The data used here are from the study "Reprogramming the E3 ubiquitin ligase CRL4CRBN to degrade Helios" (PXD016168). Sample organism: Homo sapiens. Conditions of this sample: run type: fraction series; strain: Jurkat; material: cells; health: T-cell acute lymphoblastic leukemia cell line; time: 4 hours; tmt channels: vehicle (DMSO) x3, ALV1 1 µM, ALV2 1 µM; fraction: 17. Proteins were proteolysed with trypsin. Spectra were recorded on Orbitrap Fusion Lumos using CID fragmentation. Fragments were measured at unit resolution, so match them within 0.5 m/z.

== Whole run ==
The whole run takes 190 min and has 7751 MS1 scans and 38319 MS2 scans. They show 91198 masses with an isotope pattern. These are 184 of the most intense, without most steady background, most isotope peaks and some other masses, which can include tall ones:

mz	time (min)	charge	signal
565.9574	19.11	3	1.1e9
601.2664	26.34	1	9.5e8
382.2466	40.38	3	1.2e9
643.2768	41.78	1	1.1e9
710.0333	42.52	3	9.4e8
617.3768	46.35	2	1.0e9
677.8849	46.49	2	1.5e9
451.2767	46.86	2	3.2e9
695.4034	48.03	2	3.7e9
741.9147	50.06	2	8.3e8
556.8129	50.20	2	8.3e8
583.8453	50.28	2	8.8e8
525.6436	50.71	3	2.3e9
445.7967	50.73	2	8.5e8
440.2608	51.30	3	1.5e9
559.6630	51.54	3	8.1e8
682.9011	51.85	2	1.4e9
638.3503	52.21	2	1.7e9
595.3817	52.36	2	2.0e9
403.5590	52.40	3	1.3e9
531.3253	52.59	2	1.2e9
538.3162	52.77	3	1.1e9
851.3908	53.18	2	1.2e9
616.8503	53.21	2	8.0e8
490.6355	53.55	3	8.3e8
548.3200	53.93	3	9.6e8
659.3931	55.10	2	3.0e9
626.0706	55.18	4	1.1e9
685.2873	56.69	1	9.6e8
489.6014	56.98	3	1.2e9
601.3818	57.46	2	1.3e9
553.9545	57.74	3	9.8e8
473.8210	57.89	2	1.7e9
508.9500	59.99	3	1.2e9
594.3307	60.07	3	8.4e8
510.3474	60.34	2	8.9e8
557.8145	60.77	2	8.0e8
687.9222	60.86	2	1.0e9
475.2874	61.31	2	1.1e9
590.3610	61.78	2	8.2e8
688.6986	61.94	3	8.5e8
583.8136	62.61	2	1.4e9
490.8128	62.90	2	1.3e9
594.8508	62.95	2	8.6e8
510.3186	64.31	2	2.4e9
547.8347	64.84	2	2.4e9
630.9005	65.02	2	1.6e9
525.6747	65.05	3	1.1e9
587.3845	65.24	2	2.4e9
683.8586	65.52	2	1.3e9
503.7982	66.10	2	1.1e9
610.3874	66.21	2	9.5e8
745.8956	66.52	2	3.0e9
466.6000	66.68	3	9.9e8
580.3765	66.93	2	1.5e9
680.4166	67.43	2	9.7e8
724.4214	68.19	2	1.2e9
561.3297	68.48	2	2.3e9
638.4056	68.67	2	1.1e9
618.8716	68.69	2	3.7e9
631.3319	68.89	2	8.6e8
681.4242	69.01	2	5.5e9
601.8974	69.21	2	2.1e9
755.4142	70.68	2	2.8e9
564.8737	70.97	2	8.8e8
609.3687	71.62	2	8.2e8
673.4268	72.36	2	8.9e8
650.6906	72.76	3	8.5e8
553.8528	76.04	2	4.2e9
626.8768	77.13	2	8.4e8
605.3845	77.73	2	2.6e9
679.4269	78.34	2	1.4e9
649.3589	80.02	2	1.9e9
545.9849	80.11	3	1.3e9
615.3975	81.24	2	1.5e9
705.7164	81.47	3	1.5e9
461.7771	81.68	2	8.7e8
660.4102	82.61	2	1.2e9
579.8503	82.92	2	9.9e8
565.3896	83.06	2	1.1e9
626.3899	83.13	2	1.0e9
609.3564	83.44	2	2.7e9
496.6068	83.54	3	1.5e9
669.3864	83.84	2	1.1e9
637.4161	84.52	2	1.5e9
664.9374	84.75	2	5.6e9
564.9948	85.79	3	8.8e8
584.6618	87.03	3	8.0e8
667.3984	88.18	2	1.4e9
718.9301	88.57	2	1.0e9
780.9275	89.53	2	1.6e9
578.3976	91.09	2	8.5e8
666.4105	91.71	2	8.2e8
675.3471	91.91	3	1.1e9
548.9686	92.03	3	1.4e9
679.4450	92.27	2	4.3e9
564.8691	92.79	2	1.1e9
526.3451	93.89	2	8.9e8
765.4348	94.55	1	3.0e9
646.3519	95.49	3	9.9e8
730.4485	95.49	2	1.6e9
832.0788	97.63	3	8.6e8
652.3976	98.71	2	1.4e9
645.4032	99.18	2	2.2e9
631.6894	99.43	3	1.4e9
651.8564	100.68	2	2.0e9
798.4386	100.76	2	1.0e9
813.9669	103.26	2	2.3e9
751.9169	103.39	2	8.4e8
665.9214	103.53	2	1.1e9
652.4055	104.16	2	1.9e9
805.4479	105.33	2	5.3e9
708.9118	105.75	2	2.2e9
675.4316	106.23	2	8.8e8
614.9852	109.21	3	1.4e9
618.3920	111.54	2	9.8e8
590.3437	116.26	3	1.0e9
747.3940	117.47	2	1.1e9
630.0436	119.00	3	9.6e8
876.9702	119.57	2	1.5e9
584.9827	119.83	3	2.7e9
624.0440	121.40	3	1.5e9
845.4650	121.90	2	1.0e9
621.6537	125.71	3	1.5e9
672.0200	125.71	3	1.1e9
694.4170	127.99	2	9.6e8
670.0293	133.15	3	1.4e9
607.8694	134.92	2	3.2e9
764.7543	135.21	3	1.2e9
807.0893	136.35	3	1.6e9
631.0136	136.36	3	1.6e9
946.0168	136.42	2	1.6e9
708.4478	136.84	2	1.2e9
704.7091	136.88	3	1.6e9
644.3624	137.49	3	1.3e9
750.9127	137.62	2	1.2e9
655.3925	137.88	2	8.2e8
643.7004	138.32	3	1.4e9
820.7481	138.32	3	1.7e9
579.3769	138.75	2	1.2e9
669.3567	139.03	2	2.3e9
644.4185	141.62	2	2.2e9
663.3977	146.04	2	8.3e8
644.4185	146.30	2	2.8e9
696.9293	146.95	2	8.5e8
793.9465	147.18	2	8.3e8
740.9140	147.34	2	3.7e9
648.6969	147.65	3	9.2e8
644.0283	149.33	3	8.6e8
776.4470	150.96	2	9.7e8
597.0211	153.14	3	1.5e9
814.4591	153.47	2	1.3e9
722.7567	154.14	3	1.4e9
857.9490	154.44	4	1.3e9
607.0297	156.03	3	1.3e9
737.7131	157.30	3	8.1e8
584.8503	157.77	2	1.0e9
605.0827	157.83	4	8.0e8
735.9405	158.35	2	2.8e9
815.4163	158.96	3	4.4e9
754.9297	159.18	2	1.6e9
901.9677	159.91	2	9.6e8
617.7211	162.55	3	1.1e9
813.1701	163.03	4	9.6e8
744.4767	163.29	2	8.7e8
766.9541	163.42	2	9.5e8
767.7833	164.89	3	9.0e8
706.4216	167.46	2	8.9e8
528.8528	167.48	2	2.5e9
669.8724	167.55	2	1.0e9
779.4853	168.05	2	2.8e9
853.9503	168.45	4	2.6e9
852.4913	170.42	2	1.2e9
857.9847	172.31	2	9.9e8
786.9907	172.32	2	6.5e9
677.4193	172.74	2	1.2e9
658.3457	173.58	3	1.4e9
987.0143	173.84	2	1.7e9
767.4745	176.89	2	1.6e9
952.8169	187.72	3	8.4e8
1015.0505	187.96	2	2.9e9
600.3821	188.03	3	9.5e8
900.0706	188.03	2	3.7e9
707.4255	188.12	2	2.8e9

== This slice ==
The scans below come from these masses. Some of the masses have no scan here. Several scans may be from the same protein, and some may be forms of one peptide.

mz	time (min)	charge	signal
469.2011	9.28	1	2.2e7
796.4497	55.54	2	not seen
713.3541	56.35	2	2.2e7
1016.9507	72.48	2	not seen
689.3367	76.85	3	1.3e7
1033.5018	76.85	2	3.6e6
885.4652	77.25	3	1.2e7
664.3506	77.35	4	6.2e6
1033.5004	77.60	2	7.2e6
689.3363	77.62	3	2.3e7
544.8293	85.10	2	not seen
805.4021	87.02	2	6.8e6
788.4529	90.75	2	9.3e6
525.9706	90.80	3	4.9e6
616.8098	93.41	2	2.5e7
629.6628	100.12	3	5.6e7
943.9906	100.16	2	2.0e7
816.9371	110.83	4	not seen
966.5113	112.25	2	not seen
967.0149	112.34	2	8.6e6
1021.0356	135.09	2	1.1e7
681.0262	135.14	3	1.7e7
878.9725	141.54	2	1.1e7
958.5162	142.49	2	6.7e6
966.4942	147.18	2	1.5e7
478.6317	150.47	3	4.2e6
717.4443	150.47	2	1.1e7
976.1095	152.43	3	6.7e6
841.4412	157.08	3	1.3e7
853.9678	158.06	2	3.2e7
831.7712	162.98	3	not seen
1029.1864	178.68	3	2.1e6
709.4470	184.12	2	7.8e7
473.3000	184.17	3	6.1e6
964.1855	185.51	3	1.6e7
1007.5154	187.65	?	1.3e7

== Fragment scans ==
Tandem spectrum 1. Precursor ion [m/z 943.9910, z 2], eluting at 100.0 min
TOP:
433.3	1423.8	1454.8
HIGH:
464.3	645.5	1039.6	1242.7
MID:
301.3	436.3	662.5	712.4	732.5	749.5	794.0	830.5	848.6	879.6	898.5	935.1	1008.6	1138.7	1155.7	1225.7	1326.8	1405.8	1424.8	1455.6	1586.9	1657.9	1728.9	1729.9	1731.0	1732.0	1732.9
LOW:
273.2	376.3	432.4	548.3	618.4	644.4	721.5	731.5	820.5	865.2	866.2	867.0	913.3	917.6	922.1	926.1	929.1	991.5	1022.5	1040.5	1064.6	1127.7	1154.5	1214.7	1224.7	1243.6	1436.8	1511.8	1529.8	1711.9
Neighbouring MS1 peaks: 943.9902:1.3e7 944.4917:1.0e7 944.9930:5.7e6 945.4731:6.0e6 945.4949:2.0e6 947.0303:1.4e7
Annotated peaks: [(273.2, "a1"), (301.3, "b1"), (376.3, "y1"), (433.3, "y2"), (436.3, "a2"), (464.3, "b2"), (548.3, "y3"), (644.4, "b4-18"), (645.5, "y4"), (662.5, "b4"), (712.4, "y11^2"), (721.5, "a5"), (731.5, "b5-18"), (732.5, "y5"), (749.5, "b5"), (794.0, "y12^2"), (820.5, "a6"), (830.5, "b6-18"), (848.6, "b6"), (879.6, "y6"), (935.1, "precursor-18^2"), (991.5, "b7-17"), (1008.6, "b7"), (1022.5, "y7-17"), (1039.6, "y7"), (1040.5, "y7+i"), (1127.7, "a8"), (1138.7, "y8"), (1155.7, "b8"), (1214.7, "a9"), (1224.7, "b9-18"), (1225.7, "y9"), (1242.7, "b9"), (1243.6, "b9+i"), (1326.8, "y10"), (1405.8, "y11-18"), (1423.8, "y11"), (1424.8, "y11+i"), (1436.8, "b11-18"), (1454.8, "b11"), (1455.6, "b11+i"), (1511.8, "b12"), (1586.9, "y12")]
Candidates, best first:
- (tmt)-AYPTSVC(cam)FSPDGK(tmt) - secure
Protein: Peptidylprolyl isomerase domain and WD repeat-containing protein 1 (PPWD1, Q96BP3)

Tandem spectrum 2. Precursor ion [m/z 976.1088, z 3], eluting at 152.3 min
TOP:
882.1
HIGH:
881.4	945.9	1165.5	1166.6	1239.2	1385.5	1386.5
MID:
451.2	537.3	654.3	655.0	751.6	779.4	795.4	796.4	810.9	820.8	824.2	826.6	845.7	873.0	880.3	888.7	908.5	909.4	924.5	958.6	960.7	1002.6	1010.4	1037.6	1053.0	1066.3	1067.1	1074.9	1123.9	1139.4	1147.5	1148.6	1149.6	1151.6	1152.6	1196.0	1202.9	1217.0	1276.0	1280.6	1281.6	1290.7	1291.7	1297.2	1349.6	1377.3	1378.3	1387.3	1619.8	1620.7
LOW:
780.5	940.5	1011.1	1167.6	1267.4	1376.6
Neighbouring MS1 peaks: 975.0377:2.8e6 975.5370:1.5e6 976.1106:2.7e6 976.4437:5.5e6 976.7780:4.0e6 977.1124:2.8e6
Annotated peaks: [(537.3, "b2"), (654.3, "b8^2"), (779.4, "b4"), (780.5, "b4+i"), (795.4, "y5"), (796.4, "y5+i"), (824.2, "b11^2"), (881.4, "b12^2"), (888.7, "y13^2"), (908.5, "b5"), (909.4, "b5+i"), (924.5, "y6"), (945.9, "b13^2"), (1010.4, "y15^2"), (1037.6, "y7"), (1074.9, "y16^2"), (1123.9, "b16^2"), (1147.5, "y8-18"), (1148.6, "y8-17"), (1149.6, "y8-17+i"), (1151.6, "b7"), (1152.6, "b7+i"), (1165.5, "y8"), (1166.6, "y8+i"), (1276.0, "y19^2"), (1280.6, "y9"), (1281.6, "y9+i"), (1290.7, "b8-17"), (1291.7, "b8-17+i"), (1376.6, "b19^2"), (1619.8, "y12"), (1620.7, "y12+i")]
Candidates, best first:
- (tmt)-FC(cam)LEENERPLEDQLENWC(cam)C(cam)R - secure
Protein: Histone-lysine N-methyltransferase 2A (KMT2A, Q03164)

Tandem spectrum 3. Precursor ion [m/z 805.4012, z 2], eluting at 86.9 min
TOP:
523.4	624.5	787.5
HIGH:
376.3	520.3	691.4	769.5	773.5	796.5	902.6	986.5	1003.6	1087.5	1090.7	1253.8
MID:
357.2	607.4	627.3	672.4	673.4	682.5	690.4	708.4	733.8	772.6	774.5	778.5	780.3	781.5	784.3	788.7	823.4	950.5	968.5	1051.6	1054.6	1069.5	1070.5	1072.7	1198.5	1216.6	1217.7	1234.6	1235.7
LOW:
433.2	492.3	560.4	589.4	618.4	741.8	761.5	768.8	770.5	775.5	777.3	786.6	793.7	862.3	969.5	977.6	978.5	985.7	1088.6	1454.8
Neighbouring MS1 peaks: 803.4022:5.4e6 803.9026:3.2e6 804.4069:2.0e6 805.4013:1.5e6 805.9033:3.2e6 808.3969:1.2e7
Annotated peaks: nothing assigned
Candidates, best first: none found

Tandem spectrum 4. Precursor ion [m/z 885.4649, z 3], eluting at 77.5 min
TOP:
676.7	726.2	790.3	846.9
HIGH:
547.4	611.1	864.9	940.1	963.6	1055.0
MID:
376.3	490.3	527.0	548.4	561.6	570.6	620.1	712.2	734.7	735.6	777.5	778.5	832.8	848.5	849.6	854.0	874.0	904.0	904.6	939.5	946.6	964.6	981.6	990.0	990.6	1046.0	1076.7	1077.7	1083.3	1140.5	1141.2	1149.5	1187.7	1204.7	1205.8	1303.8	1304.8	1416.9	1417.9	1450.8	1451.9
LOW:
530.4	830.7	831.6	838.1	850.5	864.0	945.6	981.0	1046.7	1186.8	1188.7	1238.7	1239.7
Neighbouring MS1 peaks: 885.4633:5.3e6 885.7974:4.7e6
Annotated peaks: [(376.3, "y1"), (490.3, "y2"), (527.0, "b8^2"), (530.4, "y3-17"), (547.4, "y3"), (548.4, "y3+i"), (570.6, "b9^2"), (611.1, "b10-18^2"), (620.1, "b10^2"), (676.7, "b11^2"), (726.2, "b12^2"), (777.5, "y5"), (778.5, "y5+i"), (790.3, "b13^2"), (846.9, "b14^2"), (848.5, "y6"), (849.6, "y6+i"), (904.0, "b15^2"), (939.5, "b16^2"), (945.6, "y7-18"), (946.6, "y7-17"), (963.6, "y7"), (964.6, "y7+i"), (1055.0, "b18^2"), (1076.7, "y8"), (1077.7, "y8+i"), (1083.3, "b19^2"), (1140.5, "b20^2"), (1186.8, "y9-18"), (1187.7, "y9-17"), (1188.7, "y9-17+i"), (1204.7, "y9"), (1205.8, "y9+i"), (1238.7, "b10"), (1303.8, "y10"), (1304.8, "y10+i"), (1416.9, "y11"), (1417.9, "y11+i"), (1450.8, "b12")]
Candidates, best first:
- (tmt)-NPNASHSDSVLVQIDATEGNK(tmt) - secure
Protein: Intermembrane lipid transfer protein VPS13C (VPS13C, Q709C8)

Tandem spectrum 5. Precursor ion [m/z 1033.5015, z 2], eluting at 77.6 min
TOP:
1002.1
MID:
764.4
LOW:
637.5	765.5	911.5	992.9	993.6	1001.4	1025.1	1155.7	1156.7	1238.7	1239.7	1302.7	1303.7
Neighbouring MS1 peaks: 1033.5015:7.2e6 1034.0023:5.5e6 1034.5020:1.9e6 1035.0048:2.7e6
Annotated peaks: [(637.5, "y3"), (764.4, "b5"), (765.5, "b5+i"), (1155.7, "y7"), (1302.7, "y8")]
Candidates, best first:
- (tmt)-AGYQDM(ox)PEYENFK(tmt) - probable
Protein: Protein transport protein Sec23B (SEC23B, Q15437)

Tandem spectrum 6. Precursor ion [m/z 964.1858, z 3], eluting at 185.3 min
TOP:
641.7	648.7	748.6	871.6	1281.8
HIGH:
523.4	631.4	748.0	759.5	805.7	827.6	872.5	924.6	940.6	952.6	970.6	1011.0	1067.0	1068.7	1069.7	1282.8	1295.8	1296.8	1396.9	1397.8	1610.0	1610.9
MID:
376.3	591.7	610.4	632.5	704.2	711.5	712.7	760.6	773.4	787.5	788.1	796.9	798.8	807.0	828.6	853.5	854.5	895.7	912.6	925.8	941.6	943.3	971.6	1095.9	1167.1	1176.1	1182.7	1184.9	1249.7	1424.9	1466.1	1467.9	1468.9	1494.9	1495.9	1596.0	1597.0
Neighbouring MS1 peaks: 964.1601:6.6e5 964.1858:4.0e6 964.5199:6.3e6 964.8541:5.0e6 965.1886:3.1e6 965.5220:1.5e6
Annotated peaks: [(376.3, "y1"), (523.4, "y2"), (610.4, "y3"), (631.4, "b4"), (632.5, "b4+i"), (641.7, "y9^2"), (711.5, "y4"), (748.0, "b12^2"), (798.8, "y12^2"), (805.7, "b13^2"), (827.6, "b6"), (828.6, "b6+i"), (853.5, "y5-18"), (871.6, "y5"), (872.5, "y5+i"), (895.7, "b15-18^2"), (940.6, "b7"), (941.6, "b7+i"), (970.6, "y6"), (971.6, "y6+i"), (1011.0, "b17^2"), (1068.7, "b8"), (1069.7, "b8+i"), (1182.7, "b9"), (1184.9, "b20^2"), (1281.8, "y9"), (1282.8, "y9+i"), (1295.8, "b10 or y21^2"), (1396.9, "y10"), (1397.8, "y10+i"), (1467.9, "y11"), (1468.9, "y11+i"), (1494.9, "b12"), (1495.9, "b12+i"), (1596.0, "y12"), (1597.0, "y12+i"), (1610.0, "b13"), (1610.9, "b13+i")]
Candidates, best first:
- (tmt)-ASENPVLQNIQADPTIVC(cam)TSFK(tmt) - secure
Protein: Peptidylprolyl isomerase domain and WD repeat-containing protein 1 (PPWD1, Q96BP3)

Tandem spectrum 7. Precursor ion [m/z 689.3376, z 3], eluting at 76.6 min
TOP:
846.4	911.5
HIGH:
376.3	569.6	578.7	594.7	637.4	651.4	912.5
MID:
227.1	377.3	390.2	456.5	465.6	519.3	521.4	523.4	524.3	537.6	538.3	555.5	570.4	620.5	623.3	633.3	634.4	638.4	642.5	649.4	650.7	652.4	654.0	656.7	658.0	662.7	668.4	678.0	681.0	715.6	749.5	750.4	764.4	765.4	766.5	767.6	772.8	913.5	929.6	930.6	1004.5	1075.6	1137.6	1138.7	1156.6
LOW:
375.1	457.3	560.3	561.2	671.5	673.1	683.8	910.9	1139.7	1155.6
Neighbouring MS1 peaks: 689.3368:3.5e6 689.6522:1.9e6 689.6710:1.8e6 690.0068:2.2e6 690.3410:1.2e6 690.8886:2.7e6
Same neutral mass as scan 5, in a different charge state. Shared peaks include scan 5's b5, y3 and y7.
Annotated peaks: [(376.3, "y1"), (377.3, "y1+i"), (456.5, "b6^2"), (521.4, "b3"), (523.4, "y2"), (524.3, "y2+i"), (560.3, "b8-18^2"), (569.6, "b8^2"), (578.7, "y7^2"), (620.5, "y3-17"), (637.4, "y3"), (638.4, "y3+i"), (649.4, "b4"), (650.7, "b9^2"), (715.6, "b10^2"), (749.5, "y4-17"), (764.4, "b5"), (766.5, "y4"), (846.4, "b12^2"), (911.5, "b6"), (929.6, "y5"), (1137.6, "b8"), (1155.6, "y7")]
Candidates, best first:
- (tmt)-AGYQDM(ox)PEYENFK(tmt) - secure
Protein: Protein transport protein Sec23B (SEC23B, Q15437)

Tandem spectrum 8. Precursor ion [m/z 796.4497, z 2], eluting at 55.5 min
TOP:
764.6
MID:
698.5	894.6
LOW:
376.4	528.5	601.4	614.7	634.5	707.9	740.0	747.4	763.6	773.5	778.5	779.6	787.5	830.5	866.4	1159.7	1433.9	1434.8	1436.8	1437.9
Annotated peaks: [(376.4, "y1"), (528.5, "y6^2"), (601.4, "y4"), (698.5, "y5"), (740.0, "y9^2"), (787.5, "precursor-18^2"), (894.6, "b5"), (1159.7, "b8")]
Candidates, best first:
- (ac)-AFM(ox)EK(tmt)PPAGK(tmt) - secure
Protein: PX domain-containing protein kinase-like protein (PXK, Q7Z7A4)

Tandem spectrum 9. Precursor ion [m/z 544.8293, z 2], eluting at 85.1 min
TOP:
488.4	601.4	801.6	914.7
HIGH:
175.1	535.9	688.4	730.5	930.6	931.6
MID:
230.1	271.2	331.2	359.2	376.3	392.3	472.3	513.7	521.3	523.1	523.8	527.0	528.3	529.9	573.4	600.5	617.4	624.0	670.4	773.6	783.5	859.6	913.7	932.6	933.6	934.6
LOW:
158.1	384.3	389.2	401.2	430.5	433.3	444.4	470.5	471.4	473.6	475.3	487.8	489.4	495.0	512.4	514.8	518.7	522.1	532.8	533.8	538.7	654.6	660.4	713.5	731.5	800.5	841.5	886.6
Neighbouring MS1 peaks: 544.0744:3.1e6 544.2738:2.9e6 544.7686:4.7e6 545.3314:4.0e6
Annotated peaks: [(158.1, "y1-17"), (175.1, "y1"), (271.2, "y2-17"), (331.2, "a1"), (359.2, "b1"), (384.3, "y3-17"), (471.4, "y4-17"), (488.4, "y4"), (489.4, "y4+i"), (535.9, "precursor-18^2"), (573.4, "a3"), (601.4, "b3 or y5"), (670.4, "b4-18"), (688.4, "b4"), (713.5, "y6-17"), (730.5, "y6"), (731.5, "y6+i"), (783.5, "b5-18"), (801.6, "b5"), (886.6, "a6"), (914.7, "b6")]
Candidates, best first:
- (tmt)-EELSLLR - probable
Protein: Fermitin family homolog 3 (FERMT3, Q86UX7) (or a close relative)

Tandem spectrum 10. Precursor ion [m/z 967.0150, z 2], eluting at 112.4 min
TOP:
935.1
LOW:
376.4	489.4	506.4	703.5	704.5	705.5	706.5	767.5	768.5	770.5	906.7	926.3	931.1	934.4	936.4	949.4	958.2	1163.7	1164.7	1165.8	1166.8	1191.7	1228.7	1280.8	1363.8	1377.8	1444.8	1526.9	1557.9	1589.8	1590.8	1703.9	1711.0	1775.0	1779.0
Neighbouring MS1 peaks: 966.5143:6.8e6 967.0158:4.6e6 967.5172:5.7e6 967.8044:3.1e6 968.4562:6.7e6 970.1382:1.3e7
Annotated peaks: [(376.4, "y1"), (506.4, "b2"), (705.5, "y4"), (1165.8, "y8")]
Candidates, best first:
- (tmt)-LYM(ox)NPYAESELK(tmt) as its M+1 isotope - uncertain
- (tmt)-LYM(ox)N(deam)PYAESELK(tmt) - outside chance
Protein: Intermembrane lipid transfer protein VPS13C (VPS13C, Q709C8)

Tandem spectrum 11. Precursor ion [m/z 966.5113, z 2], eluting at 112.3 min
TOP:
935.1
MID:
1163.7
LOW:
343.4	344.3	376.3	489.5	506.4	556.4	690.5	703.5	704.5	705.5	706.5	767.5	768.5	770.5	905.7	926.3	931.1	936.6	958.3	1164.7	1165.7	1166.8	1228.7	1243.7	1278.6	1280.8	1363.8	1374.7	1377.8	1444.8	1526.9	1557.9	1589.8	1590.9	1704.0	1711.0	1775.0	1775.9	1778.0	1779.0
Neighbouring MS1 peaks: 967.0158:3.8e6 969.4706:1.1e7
Annotated peaks: [(343.4, "b1"), (376.3, "y1"), (489.5, "y2"), (705.5, "y4"), (706.5, "y4+i"), (958.3, "precursor-17^2"), (1165.7, "y8"), (1589.8, "y11"), (1590.9, "y11+i")]
Candidates, best first:
- (tmt)-LYM(ox)NPYAESELK(tmt) - probable
Protein: Intermembrane lipid transfer protein VPS13C (VPS13C, Q709C8)

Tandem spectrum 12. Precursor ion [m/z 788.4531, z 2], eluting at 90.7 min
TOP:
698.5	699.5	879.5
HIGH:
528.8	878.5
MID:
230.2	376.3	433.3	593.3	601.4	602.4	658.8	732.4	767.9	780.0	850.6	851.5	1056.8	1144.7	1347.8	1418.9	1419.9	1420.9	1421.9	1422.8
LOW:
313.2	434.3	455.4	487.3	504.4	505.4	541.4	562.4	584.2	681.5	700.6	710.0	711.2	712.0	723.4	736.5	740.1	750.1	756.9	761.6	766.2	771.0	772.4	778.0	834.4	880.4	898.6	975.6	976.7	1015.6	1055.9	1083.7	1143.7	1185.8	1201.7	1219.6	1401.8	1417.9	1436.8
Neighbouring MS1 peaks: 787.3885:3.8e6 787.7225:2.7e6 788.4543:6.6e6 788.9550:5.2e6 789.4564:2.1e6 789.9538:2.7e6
Relative to scan 8, this peptide measures about 15.99 Da lighter. The peaks in common include scan 8's y1, y4, y5 and y6^2. Shifted by that mass, divided by the ion's charge: scan 8's b5 to 878.5, b8 to 1143.7, y9^2 to 732.4.
Annotated peaks: [(376.3, "y1"), (433.3, "y2"), (434.3, "y2+i"), (487.3, "y3-17"), (504.4, "y3"), (528.8, "y6^2"), (593.3, "y7^2"), (601.4, "y4"), (658.8, "y8^2"), (681.5, "y5-17"), (698.5, "y5"), (732.4, "y9^2"), (850.6, "a5"), (878.5, "b5"), (975.6, "b6"), (1143.7, "b8")]
Candidates, best first:
- (ac)-AFMEK(tmt)PPAGK(tmt) - secure
Protein: PX domain-containing protein kinase-like protein (PXK, Q7Z7A4)

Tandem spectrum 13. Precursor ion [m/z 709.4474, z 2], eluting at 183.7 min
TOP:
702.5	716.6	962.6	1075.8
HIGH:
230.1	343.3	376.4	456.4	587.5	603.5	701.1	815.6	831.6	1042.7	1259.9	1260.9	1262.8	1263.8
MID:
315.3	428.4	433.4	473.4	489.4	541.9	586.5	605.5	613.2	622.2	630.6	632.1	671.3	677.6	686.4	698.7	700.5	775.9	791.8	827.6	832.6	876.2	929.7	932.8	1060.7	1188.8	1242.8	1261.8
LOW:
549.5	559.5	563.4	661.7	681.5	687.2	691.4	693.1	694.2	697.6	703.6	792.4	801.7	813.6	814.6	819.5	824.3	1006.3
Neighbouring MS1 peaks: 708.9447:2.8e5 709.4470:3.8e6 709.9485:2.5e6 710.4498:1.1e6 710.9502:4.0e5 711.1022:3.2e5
Annotated peaks: [(315.3, "a1"), (343.3, "b1"), (376.4, "y1"), (428.4, "a2"), (456.4, "b2"), (489.4, "y2"), (559.5, "a3"), (586.5, "y3-17"), (587.5, "b3"), (603.5, "y3"), (700.5, "precursor-18^2"), (702.5, "b4"), (703.6, "b4+i"), (716.6, "y4"), (813.6, "y5-18"), (815.6, "b5"), (831.6, "y5"), (832.6, "y5+i"), (929.7, "b6"), (962.6, "y6"), (1042.7, "b7"), (1075.8, "y7")]
Candidates, best first:
- (tmt)-LLMDINLK(tmt) - secure
Protein: Intermembrane lipid transfer protein VPS13C (VPS13C, Q709C8)

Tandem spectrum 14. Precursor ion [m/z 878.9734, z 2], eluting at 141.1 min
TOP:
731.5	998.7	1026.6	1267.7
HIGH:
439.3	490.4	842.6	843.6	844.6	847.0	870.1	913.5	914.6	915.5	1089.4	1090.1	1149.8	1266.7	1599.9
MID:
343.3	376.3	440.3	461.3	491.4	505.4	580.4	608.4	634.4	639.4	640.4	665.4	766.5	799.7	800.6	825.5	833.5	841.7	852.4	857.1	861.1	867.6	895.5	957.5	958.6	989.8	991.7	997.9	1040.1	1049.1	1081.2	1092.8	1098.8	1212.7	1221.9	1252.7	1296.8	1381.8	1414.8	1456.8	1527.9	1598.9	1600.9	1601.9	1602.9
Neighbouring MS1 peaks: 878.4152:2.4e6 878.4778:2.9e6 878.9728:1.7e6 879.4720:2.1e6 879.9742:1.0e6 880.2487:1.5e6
Annotated peaks: [(376.3, "y1"), (461.3, "b2"), (505.4, "y2"), (580.4, "a3"), (608.4, "b3"), (634.4, "y3"), (665.4, "b4"), (731.5, "y4"), (766.5, "b5"), (844.6, "y5"), (870.1, "precursor-18^2"), (895.5, "b6-18"), (913.5, "b6"), (914.6, "b6+i"), (991.7, "y6"), (1026.6, "b7"), (1092.8, "y7"), (1149.8, "y8"), (1252.7, "b9"), (1296.8, "y9"), (1381.8, "b10"), (1456.8, "y10")]
Candidates, best first:
- (tmt)-AC(cam)FGTFLPEEK(tmt) - secure
Protein: Succinate dehydrogenase assembly factor 3, mitochondrial (SDHAF3, Q9NRP4)

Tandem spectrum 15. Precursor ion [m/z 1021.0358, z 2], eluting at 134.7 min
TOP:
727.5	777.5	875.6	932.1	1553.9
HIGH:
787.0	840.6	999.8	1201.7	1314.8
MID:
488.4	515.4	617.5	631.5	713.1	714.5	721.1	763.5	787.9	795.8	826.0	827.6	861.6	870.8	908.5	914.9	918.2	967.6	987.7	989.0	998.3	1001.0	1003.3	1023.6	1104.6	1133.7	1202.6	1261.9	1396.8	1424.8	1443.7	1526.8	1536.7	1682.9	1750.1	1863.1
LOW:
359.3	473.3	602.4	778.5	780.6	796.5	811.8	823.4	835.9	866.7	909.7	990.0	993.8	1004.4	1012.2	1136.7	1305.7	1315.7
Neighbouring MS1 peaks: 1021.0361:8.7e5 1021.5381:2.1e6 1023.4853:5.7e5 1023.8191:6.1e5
Annotated peaks: [(359.3, "b1"), (488.4, "y4"), (515.4, "b2"), (617.5, "y5"), (631.5, "b9^2"), (713.1, "b10^2"), (727.5, "b4"), (777.5, "b11^2"), (780.6, "y6"), (823.4, "b5-17"), (826.0, "b12^2"), (840.6, "b5"), (875.6, "b13^2"), (908.5, "y7"), (932.1, "b14^2"), (1012.2, "precursor-18^2"), (1104.6, "y9"), (1133.7, "b8"), (1201.7, "y10"), (1202.6, "y10+i"), (1261.9, "b9"), (1314.8, "y11"), (1315.7, "y11+i"), (1396.8, "a10"), (1424.8, "b10"), (1526.8, "y13"), (1553.9, "b11"), (1682.9, "y14"), (1750.1, "b13"), (1863.1, "b14")]
Candidates, best first:
- (tmt)-ERPDLPPVQYEPVLC(cam) - secure
Protein: Protein transport protein Sec23B (SEC23B, Q15437)

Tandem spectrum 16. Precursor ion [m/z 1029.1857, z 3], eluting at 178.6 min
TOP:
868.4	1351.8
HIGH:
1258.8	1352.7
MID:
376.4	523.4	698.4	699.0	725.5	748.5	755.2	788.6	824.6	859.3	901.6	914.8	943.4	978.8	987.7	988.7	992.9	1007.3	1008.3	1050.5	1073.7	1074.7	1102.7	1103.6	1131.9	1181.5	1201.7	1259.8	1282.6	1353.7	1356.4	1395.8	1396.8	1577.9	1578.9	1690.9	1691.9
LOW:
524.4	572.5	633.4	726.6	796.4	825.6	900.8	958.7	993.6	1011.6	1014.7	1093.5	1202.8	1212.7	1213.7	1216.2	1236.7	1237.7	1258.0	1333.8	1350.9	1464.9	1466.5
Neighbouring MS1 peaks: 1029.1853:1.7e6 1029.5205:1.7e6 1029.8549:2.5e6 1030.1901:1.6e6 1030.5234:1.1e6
Annotated peaks: [(376.4, "y1"), (523.4, "y2"), (524.4, "y2+i"), (572.5, "b3"), (698.4, "y10^2"), (725.5, "y4"), (726.6, "y4+i"), (755.2, "y11^2"), (788.6, "b5"), (824.6, "y5"), (825.6, "y5+i"), (868.4, "y13^2"), (901.6, "b6"), (914.8, "b14^2"), (943.4, "b15^2"), (958.7, "b7"), (987.7, "y6"), (988.7, "y6+i"), (992.9, "b16^2"), (1007.3, "y15^2"), (1050.5, "b17^2"), (1073.7, "b8"), (1074.7, "b8+i"), (1102.7, "y7"), (1103.6, "y7+i"), (1131.9, "b18^2"), (1181.5, "b19^2"), (1201.7, "y8"), (1202.8, "y8+i"), (1236.7, "b9"), (1237.7, "b9+i"), (1258.0, "y20^2"), (1258.8, "y9"), (1259.8, "y9+i"), (1333.8, "b10-18"), (1351.8, "b10"), (1352.7, "b10+i"), (1395.8, "y10"), (1396.8, "y10+i"), (1577.9, "b12"), (1578.9, "b12+i"), (1690.9, "b13"), (1691.9, "b13+i")]
Candidates, best first:
- (tmt)-TIQSELGDYDPELHGVDYVSDFK(tmt) - secure
Protein: Protein 4.1 (EPB41, P11171)

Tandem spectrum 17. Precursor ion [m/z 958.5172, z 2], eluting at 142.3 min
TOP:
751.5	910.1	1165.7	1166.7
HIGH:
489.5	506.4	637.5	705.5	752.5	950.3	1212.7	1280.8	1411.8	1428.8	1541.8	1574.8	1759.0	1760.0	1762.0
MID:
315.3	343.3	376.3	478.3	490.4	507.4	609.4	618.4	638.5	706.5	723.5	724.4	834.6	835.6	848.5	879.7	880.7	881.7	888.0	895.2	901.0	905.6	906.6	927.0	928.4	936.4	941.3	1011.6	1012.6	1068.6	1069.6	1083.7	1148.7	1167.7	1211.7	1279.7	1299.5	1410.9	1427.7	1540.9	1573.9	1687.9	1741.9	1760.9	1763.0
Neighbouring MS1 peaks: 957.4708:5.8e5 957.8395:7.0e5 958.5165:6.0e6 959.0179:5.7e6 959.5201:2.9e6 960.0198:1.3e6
Relative to scan 11, the neutral mass is about 15.99 Da lighter. The peaks in common include scan 11's b1, y1, y2, y4 and y8. Moved by the same mass: scan 11's y11 to 1573.9.
Annotated peaks: [(315.3, "a1"), (343.3, "b1"), (376.3, "y1"), (478.3, "a2"), (489.5, "y2"), (490.4, "y2+i"), (506.4, "b2"), (507.4, "b2+i"), (609.4, "a3"), (618.4, "y3"), (637.5, "b3"), (705.5, "y4"), (706.5, "y4+i"), (723.5, "a4"), (751.5, "b4"), (834.6, "y5"), (848.5, "b5"), (905.6, "y6"), (1011.6, "b6"), (1068.6, "y7"), (1148.7, "y8-17"), (1165.7, "y8"), (1211.7, "b8"), (1279.7, "y9"), (1280.8, "b9-18"), (1410.9, "y10"), (1427.7, "b10"), (1540.9, "b11"), (1573.9, "y11")]
Candidates, best first:
- (tmt)-LYMNPYAESELK(tmt) - secure
Protein: Intermembrane lipid transfer protein VPS13C (VPS13C, Q709C8)

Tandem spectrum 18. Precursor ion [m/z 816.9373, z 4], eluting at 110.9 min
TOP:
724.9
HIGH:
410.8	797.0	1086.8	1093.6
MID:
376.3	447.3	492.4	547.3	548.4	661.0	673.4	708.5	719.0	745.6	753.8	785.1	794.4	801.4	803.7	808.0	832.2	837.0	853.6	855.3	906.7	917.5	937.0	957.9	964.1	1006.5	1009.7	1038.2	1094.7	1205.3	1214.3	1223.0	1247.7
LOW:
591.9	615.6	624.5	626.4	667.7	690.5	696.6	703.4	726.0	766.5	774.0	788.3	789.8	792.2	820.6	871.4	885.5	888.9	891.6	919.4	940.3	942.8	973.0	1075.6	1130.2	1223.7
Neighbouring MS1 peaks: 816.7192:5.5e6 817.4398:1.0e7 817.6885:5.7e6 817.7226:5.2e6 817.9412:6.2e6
Annotated peaks: [(376.3, "y1"), (410.8, "y5^2"), (492.4, "b2"), (547.3, "b8^2"), (626.4, "y3"), (661.0, "y10^2"), (703.4, "b4"), (724.9, "y19^3"), (753.8, "y20^3 or y12^2"), (797.0, "y13^2"), (820.6, "y5"), (837.0, "b14^2"), (853.6, "y14^2"), (891.6, "b6"), (917.5, "y15^2"), (964.1, "b17-18^2"), (973.0, "b17^2"), (1006.5, "b7"), (1009.7, "y17^2"), (1038.2, "y18^2"), (1075.6, "b8-18"), (1086.8, "y19^2"), (1093.6, "b8"), (1094.7, "b8+i"), (1130.2, "y20^2"), (1214.3, "b22-18^2"), (1223.0, "b22^2"), (1247.7, "b10")]
Candidates, best first:
- (tmt)-YVPNSTDSPGPSQISNAAVQTTPPHLK(tmt) - secure
Protein: Histone-lysine N-methyltransferase 2A (KMT2A, Q03164)

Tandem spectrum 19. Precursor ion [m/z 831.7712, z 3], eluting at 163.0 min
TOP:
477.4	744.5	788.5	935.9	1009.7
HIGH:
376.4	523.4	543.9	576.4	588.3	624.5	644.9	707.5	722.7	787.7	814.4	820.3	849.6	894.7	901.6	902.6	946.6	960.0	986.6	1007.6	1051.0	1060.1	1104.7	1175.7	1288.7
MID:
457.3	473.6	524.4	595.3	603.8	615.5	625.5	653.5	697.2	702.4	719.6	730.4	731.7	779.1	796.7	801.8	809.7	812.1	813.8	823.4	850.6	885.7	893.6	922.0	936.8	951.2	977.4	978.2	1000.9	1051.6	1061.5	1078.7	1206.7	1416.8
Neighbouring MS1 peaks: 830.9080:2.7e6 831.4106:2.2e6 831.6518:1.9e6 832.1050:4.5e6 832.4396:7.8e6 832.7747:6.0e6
Annotated peaks: [(376.4, "y1"), (457.3, "b2"), (523.4, "y2"), (524.4, "y2+i"), (615.5, "b4"), (624.5, "y3"), (625.5, "y3+i"), (653.5, "b10^2"), (697.2, "b11^2"), (702.4, "b5"), (731.7, "b12-18^2"), (787.7, "y4"), (823.4, "y12^2"), (849.6, "b6"), (850.6, "b6+i"), (901.6, "y5"), (935.9, "b15^2"), (946.6, "b7")]
Candidates, best first:
- (tmt)-NLSASFPTEESSINYTFK(tmt) - secure
Protein: RanBP2-like and GRIP domain-containing protein 3 (RGPD3, A6NKT7) (or a close relative)

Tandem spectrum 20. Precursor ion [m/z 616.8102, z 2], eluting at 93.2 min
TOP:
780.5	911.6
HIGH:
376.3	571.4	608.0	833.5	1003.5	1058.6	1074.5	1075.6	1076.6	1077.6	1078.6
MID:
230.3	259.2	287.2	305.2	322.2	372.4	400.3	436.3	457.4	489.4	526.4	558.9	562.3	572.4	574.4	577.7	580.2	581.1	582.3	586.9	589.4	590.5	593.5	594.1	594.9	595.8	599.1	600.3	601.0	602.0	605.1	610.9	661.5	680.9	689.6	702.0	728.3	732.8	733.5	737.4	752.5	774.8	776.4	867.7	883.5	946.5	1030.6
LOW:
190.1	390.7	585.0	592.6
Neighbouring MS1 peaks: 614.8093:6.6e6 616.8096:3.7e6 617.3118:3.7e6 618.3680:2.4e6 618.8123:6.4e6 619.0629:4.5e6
Annotated peaks: [(259.2, "a1"), (287.2, "b1"), (305.2, "y2-17"), (322.2, "y2"), (372.4, "a2"), (400.3, "b2"), (436.3, "y3-17"), (457.4, "b3"), (589.4, "a4"), (608.0, "precursor-18^2"), (752.5, "a5"), (776.4, "y5"), (780.5, "b5"), (833.5, "y6"), (883.5, "a6"), (911.6, "b6"), (946.5, "y7"), (1030.6, "a7"), (1058.6, "b7")]
Candidates, best first:
- (tmt)-GIGC(cam)YMFR - secure
Protein: Histone-lysine N-methyltransferase 2A (KMT2A, Q03164) (or a close relative)

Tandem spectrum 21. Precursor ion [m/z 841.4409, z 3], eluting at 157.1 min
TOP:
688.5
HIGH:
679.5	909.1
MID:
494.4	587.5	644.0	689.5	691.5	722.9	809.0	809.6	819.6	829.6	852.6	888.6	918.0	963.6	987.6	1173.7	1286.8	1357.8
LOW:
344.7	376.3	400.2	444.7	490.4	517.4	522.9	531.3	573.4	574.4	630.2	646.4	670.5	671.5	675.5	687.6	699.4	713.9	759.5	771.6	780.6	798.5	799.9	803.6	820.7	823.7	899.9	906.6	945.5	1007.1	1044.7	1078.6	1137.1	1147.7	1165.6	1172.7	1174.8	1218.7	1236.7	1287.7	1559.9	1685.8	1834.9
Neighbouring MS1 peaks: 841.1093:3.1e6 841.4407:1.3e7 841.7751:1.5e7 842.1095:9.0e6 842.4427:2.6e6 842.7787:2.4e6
Annotated peaks: [(344.7, "y4^2"), (490.4, "y2"), (494.4, "b7^2"), (517.4, "b3"), (522.9, "b8^2"), (587.5, "b9^2"), (644.0, "b10^2"), (646.4, "b4"), (679.5, "b11^2"), (688.5, "y4"), (689.5, "y4+i"), (722.9, "b12^2"), (759.5, "b5"), (780.6, "b13^2"), (809.0, "b14^2 or y14-18^2"), (819.6, "y5"), (820.7, "y5+i"), (852.6, "b15^2"), (888.6, "b6"), (906.6, "y6"), (909.1, "b16-18^2"), (918.0, "b16^2"), (963.6, "y7"), (987.6, "b7"), (1044.7, "b8"), (1078.6, "y8"), (1165.6, "y9"), (1173.7, "b9"), (1174.8, "b9+i"), (1236.7, "y10"), (1286.8, "b10"), (1287.7, "b10+i"), (1357.8, "b11"), (1559.9, "b13"), (1834.9, "b16")]
Candidates, best first:
- (tmt)-SSLELEVGEIASDGSMPTNK(tmt) - secure
Protein: Intermembrane lipid transfer protein VPS13C (VPS13C, Q709C8)

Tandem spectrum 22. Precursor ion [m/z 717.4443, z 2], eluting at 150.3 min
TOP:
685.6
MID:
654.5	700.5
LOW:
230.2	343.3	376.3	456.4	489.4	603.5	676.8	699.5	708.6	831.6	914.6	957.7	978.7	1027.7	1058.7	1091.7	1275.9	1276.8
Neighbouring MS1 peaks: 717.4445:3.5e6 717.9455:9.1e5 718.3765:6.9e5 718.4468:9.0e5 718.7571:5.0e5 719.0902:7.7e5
Compared with scan 13, this peptide measures about 15.99 Da heavier. Shared peaks include that scan's b1, b2, y1 and y2. Moved by the same mass: scan 13's b7 to 1058.7.
Annotated peaks: [(343.3, "b1"), (376.3, "y1"), (456.4, "b2"), (489.4, "y2"), (699.5, "y4-17"), (700.5, "b4-18"), (708.6, "precursor-18^2"), (1058.7, "b7")]
Candidates, best first:
- (tmt)-LLM(ox)DINLK(tmt) - secure
Protein: Intermembrane lipid transfer protein VPS13C (VPS13C, Q709C8)

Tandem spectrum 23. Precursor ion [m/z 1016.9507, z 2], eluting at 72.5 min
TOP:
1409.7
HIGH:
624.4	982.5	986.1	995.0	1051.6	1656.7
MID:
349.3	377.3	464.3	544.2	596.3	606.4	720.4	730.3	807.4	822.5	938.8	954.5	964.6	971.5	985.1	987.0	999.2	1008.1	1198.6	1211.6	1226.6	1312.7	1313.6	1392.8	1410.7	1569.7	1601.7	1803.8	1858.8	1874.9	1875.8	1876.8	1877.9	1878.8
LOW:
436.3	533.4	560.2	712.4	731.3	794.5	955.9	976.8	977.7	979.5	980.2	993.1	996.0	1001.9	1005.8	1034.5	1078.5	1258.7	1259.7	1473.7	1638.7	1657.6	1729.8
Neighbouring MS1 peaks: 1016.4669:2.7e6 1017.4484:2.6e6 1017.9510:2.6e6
Annotated peaks: [(349.3, "a1"), (377.3, "b1"), (436.3, "a2"), (464.3, "b2"), (560.2, "y4"), (596.3, "a3"), (624.4, "b3"), (720.4, "y5"), (794.5, "a5"), (807.4, "y6"), (822.5, "b5"), (954.5, "y7"), (964.6, "b6-18"), (982.5, "b6"), (1008.1, "precursor-18^2"), (1034.5, "y8-17"), (1051.6, "y8"), (1198.6, "a8"), (1211.6, "y9"), (1226.6, "b8"), (1312.7, "y10"), (1313.6, "b9"), (1409.7, "y11"), (1410.7, "y11+i"), (1473.7, "b10"), (1569.7, "y12"), (1601.7, "b11"), (1638.7, "y13-18"), (1656.7, "y13"), (1657.6, "y13+i"), (1729.8, "b12"), (1858.8, "b13")]
Candidates, best first:
- (tmt)-FSC(cam)PTC(cam)PFSC(cam)QQER - secure
Protein: Zinc finger protein 142 (ZNF142, P52746)

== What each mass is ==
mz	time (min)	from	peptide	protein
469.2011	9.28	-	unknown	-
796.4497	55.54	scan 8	(ac)-AFM(ox)EK(tmt)PPAGK(tmt)	PXK
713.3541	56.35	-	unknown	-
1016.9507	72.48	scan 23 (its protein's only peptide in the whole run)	(tmt)-FSC(cam)PTC(cam)PFSC(cam)QQER	ZNF142 (rests on one peptide)
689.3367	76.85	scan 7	(tmt)-AGYQDM(ox)PEYENFK(tmt)	SEC23B
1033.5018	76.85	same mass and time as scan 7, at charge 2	(tmt)-AGYQDM(ox)PEYENFK(tmt)	SEC23B
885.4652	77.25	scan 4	(tmt)-NPNASHSDSVLVQIDATEGNK(tmt)	VPS13C
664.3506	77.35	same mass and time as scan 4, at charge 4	(tmt)-NPNASHSDSVLVQIDATEGNK(tmt)	VPS13C
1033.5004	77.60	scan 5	(tmt)-AGYQDM(ox)PEYENFK(tmt)	SEC23B
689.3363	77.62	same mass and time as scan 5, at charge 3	(tmt)-AGYQDM(ox)PEYENFK(tmt)	SEC23B
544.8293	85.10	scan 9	(tmt)-EELSLLR	FERMT3 (or a close relative)
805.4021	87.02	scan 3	unknown	-
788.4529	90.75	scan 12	(ac)-AFMEK(tmt)PPAGK(tmt)	PXK
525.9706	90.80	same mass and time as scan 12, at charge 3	(ac)-AFMEK(tmt)PPAGK(tmt)	PXK
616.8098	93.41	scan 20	(tmt)-GIGC(cam)YMFR	KMT2A (or a close relative)
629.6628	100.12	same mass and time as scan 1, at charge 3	(tmt)-AYPTSVC(cam)FSPDGK(tmt)	PPWD1
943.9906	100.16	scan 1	(tmt)-AYPTSVC(cam)FSPDGK(tmt)	PPWD1
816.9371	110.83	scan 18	(tmt)-YVPNSTDSPGPSQISNAAVQTTPPHLK(tmt)	KMT2A
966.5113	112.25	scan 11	(tmt)-LYM(ox)NPYAESELK(tmt)	VPS13C
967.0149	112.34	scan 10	(tmt)-LYM(ox)NPYAESELK(tmt) as its M+1 isotope (uncertain)	VPS13C
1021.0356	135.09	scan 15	(tmt)-ERPDLPPVQYEPVLC(cam)	SEC23B
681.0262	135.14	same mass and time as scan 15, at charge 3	(tmt)-ERPDLPPVQYEPVLC(cam)	SEC23B
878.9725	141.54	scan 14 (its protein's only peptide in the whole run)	(tmt)-AC(cam)FGTFLPEEK(tmt)	SDHAF3 (rests on one peptide)
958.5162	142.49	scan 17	(tmt)-LYMNPYAESELK(tmt)	VPS13C
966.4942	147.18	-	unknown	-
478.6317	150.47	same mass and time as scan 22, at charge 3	(tmt)-LLM(ox)DINLK(tmt)	VPS13C
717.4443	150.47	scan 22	(tmt)-LLM(ox)DINLK(tmt)	VPS13C
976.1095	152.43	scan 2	(tmt)-FC(cam)LEENERPLEDQLENWC(cam)C(cam)R	KMT2A
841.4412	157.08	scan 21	(tmt)-SSLELEVGEIASDGSMPTNK(tmt)	VPS13C
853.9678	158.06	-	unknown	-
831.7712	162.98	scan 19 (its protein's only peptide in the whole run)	(tmt)-NLSASFPTEESSINYTFK(tmt)	RGPD3 (or a close relative) (rests on one peptide)
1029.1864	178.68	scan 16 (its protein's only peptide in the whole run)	(tmt)-TIQSELGDYDPELHGVDYVSDFK(tmt)	EPB41 (rests on one peptide)
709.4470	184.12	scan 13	(tmt)-LLMDINLK(tmt)	VPS13C
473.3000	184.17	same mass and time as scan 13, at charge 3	(tmt)-LLMDINLK(tmt)	VPS13C
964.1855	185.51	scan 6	(tmt)-ASENPVLQNIQADPTIVC(cam)TSFK(tmt)	PPWD1
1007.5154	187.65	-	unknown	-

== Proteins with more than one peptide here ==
- Scans 1 and 6: 2 peptides of Peptidylprolyl isomerase domain and WD repeat-containing protein 1 (PPWD1, Q96BP3). These scans cover residues 281-293 and 423-444 of its 646 residues.
- Scans 2, 18 and 20: 3 peptides of Histone-lysine N-methyltransferase 2A (KMT2A, Q03164). These scans cover residues 1458-1477, 3046-3072 and 3879-3886 of its 3969 residues. 1 of the peptides could also come from a close relative.
- Scans 4, 10, 11, 13, 17, 21 and 22: 4 peptides of Intermembrane lipid transfer protein VPS13C (VPS13C, Q709C8). These scans cover residues 305-316, 1754-1761, 2517-2537 and 2878-2897 of its 3753 residues.
- Scans 5, 7 and 15: 2 peptides of Protein transport protein Sec23B (SEC23B, Q15437). These scans cover residues 47-61 and 672-684 of its 767 residues.